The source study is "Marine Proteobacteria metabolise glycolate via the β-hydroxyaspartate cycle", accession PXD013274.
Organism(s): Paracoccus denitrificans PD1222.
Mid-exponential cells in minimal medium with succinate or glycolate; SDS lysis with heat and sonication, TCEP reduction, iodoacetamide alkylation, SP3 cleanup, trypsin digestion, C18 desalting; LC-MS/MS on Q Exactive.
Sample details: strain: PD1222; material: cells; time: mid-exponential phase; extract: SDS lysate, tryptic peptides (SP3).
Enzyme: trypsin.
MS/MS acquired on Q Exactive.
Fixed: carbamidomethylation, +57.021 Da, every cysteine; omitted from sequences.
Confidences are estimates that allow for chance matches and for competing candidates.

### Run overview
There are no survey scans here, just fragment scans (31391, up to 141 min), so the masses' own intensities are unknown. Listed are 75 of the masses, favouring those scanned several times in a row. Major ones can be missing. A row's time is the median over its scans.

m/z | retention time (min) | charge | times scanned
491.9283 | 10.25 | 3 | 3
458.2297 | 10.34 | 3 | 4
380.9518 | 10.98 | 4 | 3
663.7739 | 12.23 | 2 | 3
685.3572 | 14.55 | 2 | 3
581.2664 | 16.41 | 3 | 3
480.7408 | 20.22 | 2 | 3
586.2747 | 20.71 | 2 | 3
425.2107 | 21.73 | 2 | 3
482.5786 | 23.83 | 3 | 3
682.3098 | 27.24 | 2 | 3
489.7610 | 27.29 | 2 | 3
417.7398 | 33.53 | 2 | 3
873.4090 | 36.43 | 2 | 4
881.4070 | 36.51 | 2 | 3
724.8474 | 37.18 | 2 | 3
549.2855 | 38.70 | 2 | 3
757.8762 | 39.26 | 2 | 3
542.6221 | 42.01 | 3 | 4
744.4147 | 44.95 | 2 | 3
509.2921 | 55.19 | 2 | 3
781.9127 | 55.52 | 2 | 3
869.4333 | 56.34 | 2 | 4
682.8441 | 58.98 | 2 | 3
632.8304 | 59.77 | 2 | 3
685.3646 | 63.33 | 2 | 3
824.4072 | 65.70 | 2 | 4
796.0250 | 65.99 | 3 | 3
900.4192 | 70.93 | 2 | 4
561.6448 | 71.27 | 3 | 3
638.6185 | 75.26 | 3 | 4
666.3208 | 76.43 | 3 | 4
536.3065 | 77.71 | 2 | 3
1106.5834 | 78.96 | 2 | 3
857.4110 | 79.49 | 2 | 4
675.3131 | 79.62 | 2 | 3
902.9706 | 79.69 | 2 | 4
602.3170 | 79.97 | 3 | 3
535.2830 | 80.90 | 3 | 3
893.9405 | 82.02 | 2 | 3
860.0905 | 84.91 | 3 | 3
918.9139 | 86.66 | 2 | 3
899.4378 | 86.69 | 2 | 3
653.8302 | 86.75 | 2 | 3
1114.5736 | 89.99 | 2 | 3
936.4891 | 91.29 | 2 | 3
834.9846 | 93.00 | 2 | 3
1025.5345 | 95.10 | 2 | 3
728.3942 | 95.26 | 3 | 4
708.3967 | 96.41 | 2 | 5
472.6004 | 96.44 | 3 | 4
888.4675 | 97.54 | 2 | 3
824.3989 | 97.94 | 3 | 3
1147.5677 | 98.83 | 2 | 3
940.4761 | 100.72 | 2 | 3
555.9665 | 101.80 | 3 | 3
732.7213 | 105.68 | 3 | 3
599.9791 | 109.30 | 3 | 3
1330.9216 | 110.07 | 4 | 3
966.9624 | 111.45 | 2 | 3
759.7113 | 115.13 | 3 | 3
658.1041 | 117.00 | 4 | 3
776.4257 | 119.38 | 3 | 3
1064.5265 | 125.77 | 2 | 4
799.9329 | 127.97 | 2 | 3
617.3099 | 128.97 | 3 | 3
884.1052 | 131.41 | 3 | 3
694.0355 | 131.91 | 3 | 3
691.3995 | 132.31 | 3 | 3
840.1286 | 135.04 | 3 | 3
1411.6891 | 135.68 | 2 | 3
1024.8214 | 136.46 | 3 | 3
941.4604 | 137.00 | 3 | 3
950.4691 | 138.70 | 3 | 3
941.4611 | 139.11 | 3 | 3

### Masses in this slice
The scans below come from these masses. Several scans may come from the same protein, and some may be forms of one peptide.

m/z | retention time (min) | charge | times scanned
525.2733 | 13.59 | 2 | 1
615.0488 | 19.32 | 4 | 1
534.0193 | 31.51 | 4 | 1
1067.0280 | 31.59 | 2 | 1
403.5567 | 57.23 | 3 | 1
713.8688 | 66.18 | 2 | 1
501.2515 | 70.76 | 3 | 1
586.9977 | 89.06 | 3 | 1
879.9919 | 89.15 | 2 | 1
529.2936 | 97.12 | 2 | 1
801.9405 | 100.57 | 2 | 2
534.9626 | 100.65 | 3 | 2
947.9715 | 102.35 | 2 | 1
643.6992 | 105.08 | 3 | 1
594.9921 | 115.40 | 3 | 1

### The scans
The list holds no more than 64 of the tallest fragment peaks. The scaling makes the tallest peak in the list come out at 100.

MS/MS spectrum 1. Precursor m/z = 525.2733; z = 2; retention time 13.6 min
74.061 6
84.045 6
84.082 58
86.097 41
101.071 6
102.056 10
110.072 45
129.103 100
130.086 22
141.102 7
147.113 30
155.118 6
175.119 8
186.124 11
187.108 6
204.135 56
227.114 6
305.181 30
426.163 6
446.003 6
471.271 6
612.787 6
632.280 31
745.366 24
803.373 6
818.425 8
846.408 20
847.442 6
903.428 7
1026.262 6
Candidate: SRVCELTGK
Probability: 99%
Source protein: Large ribosomal subunit protein bL28 (rpmB, A1B4S6)
Peak annotations: 74.061 T immonium, 84.045 E-18 immonium, 84.082 K-17 immonium, 86.097 L/I immonium, 102.056 E immonium, 129.103 y1-18, 130.086 y1-17, 147.113 y1, 186.124 y2-18, 187.108 y2-17, 204.135 y2, 227.114 b2-17, 305.181 y3, 632.280 b5, 745.366 b6, 846.408 b7, 903.428 b8

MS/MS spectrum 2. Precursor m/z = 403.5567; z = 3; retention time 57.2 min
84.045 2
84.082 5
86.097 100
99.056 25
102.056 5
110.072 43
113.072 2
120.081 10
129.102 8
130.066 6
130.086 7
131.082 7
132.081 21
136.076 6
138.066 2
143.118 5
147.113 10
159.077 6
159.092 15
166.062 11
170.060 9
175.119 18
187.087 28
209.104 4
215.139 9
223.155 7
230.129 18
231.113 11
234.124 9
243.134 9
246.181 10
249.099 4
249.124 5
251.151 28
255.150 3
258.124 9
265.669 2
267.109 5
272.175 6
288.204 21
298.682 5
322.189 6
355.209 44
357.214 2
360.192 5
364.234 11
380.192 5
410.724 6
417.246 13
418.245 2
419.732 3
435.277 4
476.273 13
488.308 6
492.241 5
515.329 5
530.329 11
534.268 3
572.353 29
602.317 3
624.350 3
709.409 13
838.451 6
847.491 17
Candidate: AWLEHGINLR
Probability: 99%
Source protein: Activator of Hsp90 ATPase 1 family protein (Pden_4519, A1BAN9)
Peak annotations: 84.045 E-18 immonium, 86.097 L/I immonium, 102.056 E immonium, 110.072 H immonium, 159.092 W immonium, 175.119 y1, 215.139 internal LE-28, 230.129 a2, 243.134 internal LE, 249.099 internal EH-18, 258.124 b2, 267.109 internal EH, 288.204 y2, 355.209 y6^2+, 380.192 internal LEH, 410.724 y7-18^2+, 419.732 y7^2+, 476.273 y8^2+, 515.329 y4, 572.353 y5, 709.409 y6, 838.451 y7

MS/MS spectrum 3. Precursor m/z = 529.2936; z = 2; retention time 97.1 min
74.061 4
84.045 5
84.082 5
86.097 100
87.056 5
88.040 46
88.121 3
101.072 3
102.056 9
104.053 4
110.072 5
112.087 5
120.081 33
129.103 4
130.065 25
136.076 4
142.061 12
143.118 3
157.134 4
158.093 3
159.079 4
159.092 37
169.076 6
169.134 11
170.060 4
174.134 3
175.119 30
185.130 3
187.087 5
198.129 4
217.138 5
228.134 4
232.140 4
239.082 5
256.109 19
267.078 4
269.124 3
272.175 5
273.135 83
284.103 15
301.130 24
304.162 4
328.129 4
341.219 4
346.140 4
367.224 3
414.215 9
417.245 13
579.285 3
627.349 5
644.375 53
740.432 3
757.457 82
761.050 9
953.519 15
Candidate: NWLNLLER
Probability: 99%
Source protein: Dipeptidase AC, Metallo peptidase, MEROPS family M19 (Pden_1304, A1B1L5)
Peak annotations: 84.045 E-18 immonium, 86.097 L/I immonium, 87.056 a1, 102.056 E immonium, 112.087 R-17 immonium, 158.093 y1-17, 159.092 W immonium, 175.119 y1, 228.134 internal LN, 273.135 a2, 284.103 b2-17, 301.130 b2, 304.162 y2, 341.219 internal LNL, 414.215 b3, 417.245 y3, 627.349 y5-17, 644.375 y5, 740.432 y6-17, 757.457 y6

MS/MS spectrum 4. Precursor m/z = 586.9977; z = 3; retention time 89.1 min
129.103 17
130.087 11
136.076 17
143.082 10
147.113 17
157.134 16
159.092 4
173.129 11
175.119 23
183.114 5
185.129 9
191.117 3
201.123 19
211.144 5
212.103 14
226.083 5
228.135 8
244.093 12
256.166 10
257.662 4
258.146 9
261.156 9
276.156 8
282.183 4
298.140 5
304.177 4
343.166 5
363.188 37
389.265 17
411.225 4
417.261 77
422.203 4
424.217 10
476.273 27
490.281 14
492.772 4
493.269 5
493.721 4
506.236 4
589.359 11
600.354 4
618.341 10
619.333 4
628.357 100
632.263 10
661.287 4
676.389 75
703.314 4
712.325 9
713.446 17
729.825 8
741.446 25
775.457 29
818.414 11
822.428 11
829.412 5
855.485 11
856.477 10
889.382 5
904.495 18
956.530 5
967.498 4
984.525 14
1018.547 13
Candidate: RFLPNLNEVSLLSEK
Probability: 99%
Source protein: Large ribosomal subunit protein bL28 (rpmB, A1B4S6)
Peak annotations: 129.103 y1-18, 130.087 y1-17, 147.113 y1, 173.129 internal SL-28, 183.114 internal SL-18, 201.123 internal SL, 211.144 internal LP, 212.103 internal PN, 226.083 internal NE-18, 228.135 internal NL, 244.093 internal NE, 257.662 b4^2+, 258.146 y2-18, 276.156 y2, 304.177 b2, 363.188 y3, 389.265 a3, 417.261 b3, 476.273 y4, 492.772 b8^2+, 589.359 y5, 628.357 b5, 676.389 y6, 713.446 a6, 741.446 b6, 775.457 y7, 855.485 b7, 904.495 y8, 956.530 a8, 967.498 b8-17, 984.525 b8, 1018.547 y9
Probable co-eluting peptide: ARDYLQALELYYGGK [z=3] - 261.156 y3, 424.217 y4, 506.236 b4, 818.414 b7, 829.412 y7

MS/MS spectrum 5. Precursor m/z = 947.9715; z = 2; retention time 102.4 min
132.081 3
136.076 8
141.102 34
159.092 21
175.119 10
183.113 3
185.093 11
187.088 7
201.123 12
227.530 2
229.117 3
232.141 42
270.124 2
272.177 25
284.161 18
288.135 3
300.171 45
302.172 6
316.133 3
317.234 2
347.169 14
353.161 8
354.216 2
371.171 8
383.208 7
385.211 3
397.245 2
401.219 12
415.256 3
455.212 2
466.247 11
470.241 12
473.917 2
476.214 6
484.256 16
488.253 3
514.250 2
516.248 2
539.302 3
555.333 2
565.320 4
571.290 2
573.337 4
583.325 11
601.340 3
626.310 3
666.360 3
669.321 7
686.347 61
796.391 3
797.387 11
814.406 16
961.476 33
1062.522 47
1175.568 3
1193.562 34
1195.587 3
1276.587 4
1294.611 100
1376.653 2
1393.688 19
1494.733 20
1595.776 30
Candidate: IWTTVTMTFQPLEDGR
Probability: 99%
Source protein: Activator of Hsp90 ATPase 1 family protein (Pden_4519, A1BAN9)
Peak annotations: 159.092 W immonium, 175.119 y1, 183.113 internal TV-18, 201.123 internal TV, 232.141 y2, 270.124 internal WT-18, 272.177 a2, 284.161 internal TTV-18, 288.135 internal WT, 300.171 b2, 302.172 internal TTV, 347.169 y3, 383.208 b3-18, 401.219 b3, 455.212 internal PLED, 476.214 y4, 484.256 b4-18, 488.253 internal WTTV, 571.290 y5-18, 573.337 a5, 583.325 b5-18, 601.340 b5, 669.321 y6-17, 686.347 y6, 796.391 y7-18, 797.387 y7-17, 814.406 y7, 961.476 y8, 1062.522 y9, 1193.562 y10, 1294.611 y11, 1376.653 y12-17, 1393.688 y12, 1494.733 y13, 1595.776 y14

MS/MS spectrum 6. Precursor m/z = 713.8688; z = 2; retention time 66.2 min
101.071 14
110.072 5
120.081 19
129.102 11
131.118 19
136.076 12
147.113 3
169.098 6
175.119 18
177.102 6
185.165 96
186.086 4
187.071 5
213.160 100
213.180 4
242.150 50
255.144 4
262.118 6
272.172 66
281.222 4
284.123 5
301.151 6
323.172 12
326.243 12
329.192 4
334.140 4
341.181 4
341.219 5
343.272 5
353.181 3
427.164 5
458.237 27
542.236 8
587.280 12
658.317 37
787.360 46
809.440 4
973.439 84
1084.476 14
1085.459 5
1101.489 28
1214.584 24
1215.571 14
Candidate: IVLQWEAEGEPR
Probability: 99%
Source protein: Activator of Hsp90 ATPase 1 family protein (Pden_4519, A1BAN9)
Peak annotations: 101.071 Q immonium, 175.119 y1, 185.165 a2, 187.071 internal EG, 213.160 b2, 242.150 internal LQ, 255.144 y2-17, 272.172 y2, 284.123 internal GEP, 326.243 b3, 341.219 internal VLQ, 458.237 y4, 587.280 y5, 658.317 y6, 787.360 y7, 973.439 y8, 1084.476 y9-17, 1101.489 y9, 1214.584 y10

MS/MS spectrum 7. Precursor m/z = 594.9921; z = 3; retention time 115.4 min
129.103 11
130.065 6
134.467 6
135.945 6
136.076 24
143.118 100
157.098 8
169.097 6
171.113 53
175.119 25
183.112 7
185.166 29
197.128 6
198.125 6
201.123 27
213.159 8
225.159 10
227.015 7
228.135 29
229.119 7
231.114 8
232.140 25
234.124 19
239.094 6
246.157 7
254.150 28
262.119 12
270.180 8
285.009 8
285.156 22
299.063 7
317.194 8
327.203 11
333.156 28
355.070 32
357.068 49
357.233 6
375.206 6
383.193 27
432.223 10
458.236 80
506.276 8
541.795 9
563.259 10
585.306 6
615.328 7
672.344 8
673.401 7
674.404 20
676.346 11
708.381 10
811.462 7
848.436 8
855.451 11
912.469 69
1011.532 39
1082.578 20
Candidate: GLVGLNFAVGFLHPEGR
Probability: 99%
Source protein: Dipeptidase AC, Metallo peptidase, MEROPS family M19 (Pden_1304, A1B1L5)
Peak annotations: 129.103 internal VG-28, 143.118 a2, 157.098 internal VG, 171.113 b2, 175.119 y1, 228.135 internal LN, 232.140 y2, 234.124 internal NF-28, 262.119 internal NF, 270.180 b3, 285.156 internal GLN, 327.203 b4, 333.156 internal NFA, 375.206 internal LNF, 458.236 y4, 506.276 y9^2+, 541.795 y10^2+, 615.328 y11^2+, 672.344 y12^2+, 708.381 y6, 855.451 y7, 912.469 y8, 1011.532 y9, 1082.578 y10
Probable co-eluting peptide: IVAGVGVPQLTAIMDAAR [z=3] - 213.159 b2, 246.157 y2, 317.194 y3, 432.223 y4, 563.259 y5, 676.346 y6, 848.436 y8

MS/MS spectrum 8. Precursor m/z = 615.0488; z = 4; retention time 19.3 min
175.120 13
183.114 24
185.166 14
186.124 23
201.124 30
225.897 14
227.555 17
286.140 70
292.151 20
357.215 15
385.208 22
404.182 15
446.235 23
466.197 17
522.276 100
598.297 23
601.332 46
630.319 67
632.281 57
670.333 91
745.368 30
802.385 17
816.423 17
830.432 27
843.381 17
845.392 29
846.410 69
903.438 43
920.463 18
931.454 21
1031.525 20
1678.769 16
Relative to scan 1, this peptide measures about 1407.63 Da heavier. Shared peaks include scan 1's b5, b6, b7 and b8.
Candidate: SRVCELTGKGPMSGNNVSHANNK
Probability: 90%
Source protein: Large ribosomal subunit protein bL28 (rpmB, A1B4S6)
Peak annotations: 292.151 y5^2+, 385.208 y7^2+, 446.235 y4, 632.281 b5, 670.333 y6, 745.368 b6, 846.410 b7, 903.438 b8, 1031.525 b9

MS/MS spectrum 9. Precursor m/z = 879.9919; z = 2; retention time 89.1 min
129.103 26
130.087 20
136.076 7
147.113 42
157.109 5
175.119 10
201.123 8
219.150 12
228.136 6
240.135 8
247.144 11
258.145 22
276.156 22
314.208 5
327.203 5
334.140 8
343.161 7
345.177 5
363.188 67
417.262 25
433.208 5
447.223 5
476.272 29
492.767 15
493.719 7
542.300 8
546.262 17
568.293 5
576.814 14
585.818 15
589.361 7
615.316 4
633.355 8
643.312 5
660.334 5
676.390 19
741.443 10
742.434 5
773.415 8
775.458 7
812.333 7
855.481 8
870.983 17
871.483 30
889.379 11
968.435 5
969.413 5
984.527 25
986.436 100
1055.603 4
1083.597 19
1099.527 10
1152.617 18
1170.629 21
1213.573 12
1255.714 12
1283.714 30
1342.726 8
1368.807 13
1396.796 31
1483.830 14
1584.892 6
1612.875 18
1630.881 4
The same neutral mass as scan 4, at another charge and at about the same time. Shared peaks include scan 4's b8^2+, y1, y2, y3, y4, y5, y6 and y7.
Candidate: RFLPNLNEVSLLSEK
Probability: 99%
Source protein: Large ribosomal subunit protein bL28 (rpmB, A1B4S6)
Peak annotations: 129.103 y1-18, 130.087 y1-17, 147.113 y1, 201.123 internal SL, 228.136 internal NL, 258.145 y2-18, 276.156 y2, 314.208 internal SLL, 343.161 internal NEV, 345.177 y3-18, 363.188 y3, 417.262 b3, 476.272 y4, 492.767 b8^2+, 542.300 b9^2+, 576.814 b10-18^2+, 585.818 b10^2+, 589.361 y5, 633.355 b11-18^2+, 676.390 y6, 741.443 b6, 775.458 y7, 855.481 b7, 870.983 precursor-18^2+, 871.483 precursor-17^2+, 984.527 b8, 1055.603 a9, 1083.597 b9, 1152.617 b10-18, 1170.629 b10, 1255.714 a11, 1283.714 b11, 1342.726 y12, 1368.807 a12, 1396.796 b12, 1483.830 b13, 1612.875 b14
Probable co-eluting peptide: VFADLNLPPMDAANDR [z=2] - 175.119 y1, 247.144 b2, 433.208 b4, 546.262 y5, 660.334 b6, 889.379 y8, 986.436 y9, 1099.527 y10, 1213.573 y11

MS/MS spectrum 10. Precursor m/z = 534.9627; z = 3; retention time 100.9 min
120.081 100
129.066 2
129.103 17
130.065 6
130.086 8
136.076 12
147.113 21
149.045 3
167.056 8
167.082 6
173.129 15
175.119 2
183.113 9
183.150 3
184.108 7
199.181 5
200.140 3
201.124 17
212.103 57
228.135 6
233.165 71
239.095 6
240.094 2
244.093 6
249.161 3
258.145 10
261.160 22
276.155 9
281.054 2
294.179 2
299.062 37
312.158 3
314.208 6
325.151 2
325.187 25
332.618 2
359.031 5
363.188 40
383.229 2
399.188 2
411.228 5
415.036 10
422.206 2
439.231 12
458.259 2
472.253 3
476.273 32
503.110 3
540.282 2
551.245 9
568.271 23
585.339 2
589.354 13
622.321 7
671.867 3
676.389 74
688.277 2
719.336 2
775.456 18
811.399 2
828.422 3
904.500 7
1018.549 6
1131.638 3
Against scan 9, the neutral mass is about 156.10 Da lighter. The peaks in common include that scan's y1, y2, y3, y4, y5, y6 and y7. Shifted by that mass: scan 9's b3 to 261.160 (b2 here), b6 to 585.339 (b5 here), b8 to 828.422 (b7 here).
Candidate: FLPNLNEVSLLSEK
Probability: 99%
Source protein: Large ribosomal subunit protein bL28 (rpmB, A1B4S6)
Peak annotations: 120.081 F immonium, 129.103 y1-18, 130.086 y1-17, 147.113 y1, 173.129 internal SL-28, 183.113 internal SL-18, 184.108 internal PN-28, 200.140 internal NL-28, 201.124 internal SL, 212.103 internal PN, 228.135 internal NL, 233.165 a2, 244.093 internal NE, 258.145 y2-18, 261.160 b2, 276.155 y2, 314.208 internal SLL, 325.187 internal LPN, 363.188 y3, 439.231 internal PNLN, 458.259 y4-18, 472.253 b4, 476.273 y4, 568.271 internal PNLNE, 585.339 b5, 589.354 y5, 671.867 y12^2+, 676.389 y6, 775.456 y7, 811.399 b7-17, 828.422 b7, 904.500 y8, 1018.549 y9, 1131.638 y10

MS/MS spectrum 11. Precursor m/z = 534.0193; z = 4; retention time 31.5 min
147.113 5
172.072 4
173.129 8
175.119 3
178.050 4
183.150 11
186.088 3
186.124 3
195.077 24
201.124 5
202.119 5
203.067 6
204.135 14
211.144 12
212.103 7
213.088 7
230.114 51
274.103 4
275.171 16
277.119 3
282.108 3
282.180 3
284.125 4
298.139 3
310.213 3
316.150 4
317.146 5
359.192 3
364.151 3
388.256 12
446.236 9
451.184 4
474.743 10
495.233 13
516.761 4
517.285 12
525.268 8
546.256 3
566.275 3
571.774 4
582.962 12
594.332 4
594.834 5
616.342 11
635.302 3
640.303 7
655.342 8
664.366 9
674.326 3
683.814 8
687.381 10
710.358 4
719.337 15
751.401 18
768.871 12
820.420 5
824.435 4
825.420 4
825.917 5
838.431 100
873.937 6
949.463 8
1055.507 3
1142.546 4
Candidate: LSDAPLVASHSCAHAVAPSSR
Probability: 99%
Source protein: Dipeptidase AC, Metallo peptidase, MEROPS family M19 (Pden_1304, A1B1L5)
Peak annotations: 173.129 a2, 175.119 y1, 201.124 b2, 274.103 internal SDA, 282.180 internal APL, 284.125 internal DAP, 298.139 b3-18, 310.213 internal PLV, 316.150 b3, 446.236 y4, 571.774 y11^2+, 582.962 y17^3+, 616.342 y6, 640.303 y12^2+, 683.814 y13^2+, 687.381 y7, 719.337 y14^2+, 768.871 y15^2+, 824.435 y8, 825.420 y16^2+, 825.917 y16^2+ M+1, 873.937 y17^2+, 1055.507 y10, 1142.546 y11

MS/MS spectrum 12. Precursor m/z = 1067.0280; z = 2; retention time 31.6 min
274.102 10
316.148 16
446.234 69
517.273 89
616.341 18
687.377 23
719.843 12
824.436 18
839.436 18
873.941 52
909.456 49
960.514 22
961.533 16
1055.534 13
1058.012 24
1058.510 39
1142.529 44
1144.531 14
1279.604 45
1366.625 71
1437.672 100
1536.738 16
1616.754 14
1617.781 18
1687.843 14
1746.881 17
The same neutral mass as scan 11, at another charge and at about the same time. Shared peaks include that scan's b3, y4, y6, y7, y8, y11 and y17^2+.
Candidate: LSDAPLVASHSCAHAVAPSSR
Probability: 99%
Source protein: Dipeptidase AC, Metallo peptidase, MEROPS family M19 (Pden_1304, A1B1L5)
Peak annotations: 274.102 internal SDA, 316.148 b3, 446.234 y4, 517.273 y5, 616.341 y6, 687.377 y7, 824.436 y8, 873.941 y17^2+, 909.456 y18^2+, 1058.012 precursor-18^2+, 1058.510 precursor-17^2+, 1142.529 y11, 1279.604 y12, 1366.625 y13, 1437.672 y14, 1536.738 y15, 1616.754 b16, 1687.843 b17, 1746.881 y17

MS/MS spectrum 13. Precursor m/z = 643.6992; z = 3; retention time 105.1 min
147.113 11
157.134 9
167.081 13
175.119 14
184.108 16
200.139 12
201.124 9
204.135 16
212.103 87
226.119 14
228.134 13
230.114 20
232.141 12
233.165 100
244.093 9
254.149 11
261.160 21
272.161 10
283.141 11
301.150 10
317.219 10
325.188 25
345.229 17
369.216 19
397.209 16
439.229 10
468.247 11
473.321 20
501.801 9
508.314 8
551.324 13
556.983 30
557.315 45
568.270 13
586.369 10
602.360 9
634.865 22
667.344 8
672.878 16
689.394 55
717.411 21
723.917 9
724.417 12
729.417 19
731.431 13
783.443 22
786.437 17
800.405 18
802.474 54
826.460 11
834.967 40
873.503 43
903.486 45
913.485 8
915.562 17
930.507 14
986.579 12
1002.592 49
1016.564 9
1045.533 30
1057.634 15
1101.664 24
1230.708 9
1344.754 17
Against scan 10, this peptide measures about 326.21 Da heavier. Shared peaks include that scan's b2. Moved by the same mass: that scan's y1 to 473.321 (y4 here), y2 to 602.360 (y5 here), y3 to 689.394 (y6 here), y4 to 802.474 (y7 here), y5 to 915.562 (y8 here).
Candidate: FLPNLNEVSLLSEKLGR
Probability: 99%
Source protein: Large ribosomal subunit protein bL28 (rpmB, A1B4S6)
Peak annotations: 175.119 y1, 184.108 internal PN-28, 200.139 internal NL-28, 201.124 internal SL, 212.103 internal PN, 228.134 internal NL, 232.141 y2, 233.165 a2, 244.093 internal NE, 261.160 b2, 325.188 internal LPN, 345.229 y3, 439.229 internal PNLN, 473.321 y4, 501.801 y9^2+, 556.983 y15^3+, 557.315 y15^3+ M+1, 568.270 internal PNLNE, 602.360 y5, 667.344 internal PNLNEV, 672.878 y12^2+, 689.394 y6, 729.417 y13^2+, 786.437 y14^2+, 802.474 y7, 826.460 y15-17^2+, 834.967 y15^2+, 915.562 y8, 1002.592 y9, 1101.664 y10, 1230.708 y11, 1344.754 y12

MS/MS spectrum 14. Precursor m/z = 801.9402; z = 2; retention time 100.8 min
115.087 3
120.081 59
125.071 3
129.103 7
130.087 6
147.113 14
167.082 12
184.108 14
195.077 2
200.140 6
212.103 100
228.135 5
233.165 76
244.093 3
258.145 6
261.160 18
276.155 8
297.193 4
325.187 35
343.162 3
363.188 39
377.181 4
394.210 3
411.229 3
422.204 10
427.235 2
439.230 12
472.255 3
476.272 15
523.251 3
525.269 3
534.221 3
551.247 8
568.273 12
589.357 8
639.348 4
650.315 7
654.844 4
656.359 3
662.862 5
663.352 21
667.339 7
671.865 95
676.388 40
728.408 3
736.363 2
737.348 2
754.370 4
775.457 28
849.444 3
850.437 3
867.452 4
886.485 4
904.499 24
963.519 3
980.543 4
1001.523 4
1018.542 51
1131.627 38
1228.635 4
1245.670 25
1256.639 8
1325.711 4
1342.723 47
The same neutral mass as scan 10, in a different charge state and at about the same time. The peaks in common include that scan's y4, y5, y6, y7, y8, y9, y10 and y12^2+.
Candidate: FLPNLNEVSLLSEK
Probability: 99%
Source protein: Large ribosomal subunit protein bL28 (rpmB, A1B4S6)
Peak annotations: 120.081 F immonium, 129.103 y1-18, 130.087 y1-17, 147.113 y1, 184.108 internal PN-28, 200.140 internal NL-28, 212.103 internal PN, 228.135 internal NL, 233.165 a2, 244.093 internal NE, 258.145 y2-18, 261.160 b2, 276.155 y2, 325.187 internal LPN, 343.162 internal NEV, 363.188 y3, 439.230 internal PNLN, 472.255 b4, 476.272 y4, 568.273 internal PNLNE, 589.357 y5, 662.862 y12-18^2+, 663.352 y12-17^2+, 667.339 internal PNLNEV, 671.865 y12^2+, 676.388 y6, 728.408 y13^2+, 775.457 y7, 886.485 y8-18, 904.499 y8, 1001.523 y9-17, 1018.542 y9, 1131.627 y10, 1228.635 y11-17, 1245.670 y11, 1342.723 y12

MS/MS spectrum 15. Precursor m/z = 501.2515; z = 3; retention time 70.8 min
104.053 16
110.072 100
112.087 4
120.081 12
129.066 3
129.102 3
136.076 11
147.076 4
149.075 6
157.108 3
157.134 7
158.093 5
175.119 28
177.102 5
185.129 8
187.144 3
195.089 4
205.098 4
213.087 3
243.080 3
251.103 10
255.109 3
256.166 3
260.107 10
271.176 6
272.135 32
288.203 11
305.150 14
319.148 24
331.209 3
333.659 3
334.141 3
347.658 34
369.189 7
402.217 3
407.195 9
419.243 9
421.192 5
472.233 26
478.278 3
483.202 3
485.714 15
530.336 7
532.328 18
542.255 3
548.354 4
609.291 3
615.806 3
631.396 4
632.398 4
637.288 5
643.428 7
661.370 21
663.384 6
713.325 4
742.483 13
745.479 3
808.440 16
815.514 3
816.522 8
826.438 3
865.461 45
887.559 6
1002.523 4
Candidate: RDPMHGFEIMLR
Probability: 99%
Source protein: Dipeptidase AC, Metallo peptidase, MEROPS family M19 (Pden_1304, A1B1L5)
Peak annotations: 104.053 M immonium, 110.072 H immonium, 112.087 R-17 immonium, 120.081 F immonium, 157.108 y1-18, 158.093 y1-17, 175.119 y1, 177.102 internal GF-28, 195.089 internal HG, 205.098 internal GF, 213.087 internal DP, 255.109 b2-17, 271.176 y2-17, 272.135 b2, 288.203 y2, 319.148 b5^2+, 334.141 internal GFE, 347.658 b6^2+, 369.189 b3, 402.217 y3-17, 419.243 y3, 421.192 b7^2+, 483.202 b4-17, 485.714 b8^2+, 532.328 y4, 542.255 b9^2+, 609.291 a5, 615.806 y10^2+, 637.288 b5, 661.370 y5, 808.440 y6, 865.461 y7, 1002.523 y8

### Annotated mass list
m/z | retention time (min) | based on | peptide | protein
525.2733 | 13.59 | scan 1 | SRVCELTGK | rpmB
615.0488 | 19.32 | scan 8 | SRVCELTGKGPMSGNNVSHANNK | rpmB
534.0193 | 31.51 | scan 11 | LSDAPLVASHSCAHAVAPSSR | Dipeptidase AC, Metallo peptidase, MEROPS family M19 (A1B1L5)
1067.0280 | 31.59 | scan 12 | LSDAPLVASHSCAHAVAPSSR | Dipeptidase AC, Metallo peptidase, MEROPS family M19 (A1B1L5)
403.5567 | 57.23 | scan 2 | AWLEHGINLR | Activator of Hsp90 ATPase 1 family protein (A1BAN9)
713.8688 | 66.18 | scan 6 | IVLQWEAEGEPR | Activator of Hsp90 ATPase 1 family protein (A1BAN9)
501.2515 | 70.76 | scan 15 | RDPMHGFEIMLR | Dipeptidase AC, Metallo peptidase, MEROPS family M19 (A1B1L5)
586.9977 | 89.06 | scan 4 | RFLPNLNEVSLLSEK | rpmB
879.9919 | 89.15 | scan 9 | RFLPNLNEVSLLSEK | rpmB
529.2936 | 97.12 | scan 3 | NWLNLLER | Dipeptidase AC, Metallo peptidase, MEROPS family M19 (A1B1L5)
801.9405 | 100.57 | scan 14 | FLPNLNEVSLLSEK | rpmB
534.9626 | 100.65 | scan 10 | FLPNLNEVSLLSEK | rpmB
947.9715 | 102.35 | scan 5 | IWTTVTMTFQPLEDGR | Activator of Hsp90 ATPase 1 family protein (A1BAN9)
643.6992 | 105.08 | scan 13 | FLPNLNEVSLLSEKLGR | rpmB
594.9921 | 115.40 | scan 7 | GLVGLNFAVGFLHPEGR | Dipeptidase AC, Metallo peptidase, MEROPS family M19 (A1B1L5)

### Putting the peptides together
- Scans 1, 4, 8, 9, 10, 13 and 14: 5 peptides of Large ribosomal subunit protein bL28 (rpmB, A1B4S6). These scans cover residues 2-24 and 28-45 of its 91 residues.
- Scans 2, 5 and 6: 3 peptides of Activator of Hsp90 ATPase 1 family protein (Pden_4519, A1BAN9). These scans cover residues 71-98 and 134-143 of its 148 residues.
- Scans 3, 7, 11, 12 and 15: 4 peptides of Dipeptidase AC, Metallo peptidase, MEROPS family M19 (Pden_1304, A1B1L5). These scans cover residues 216-236, 251-279 and 338-345 of its 349 residues.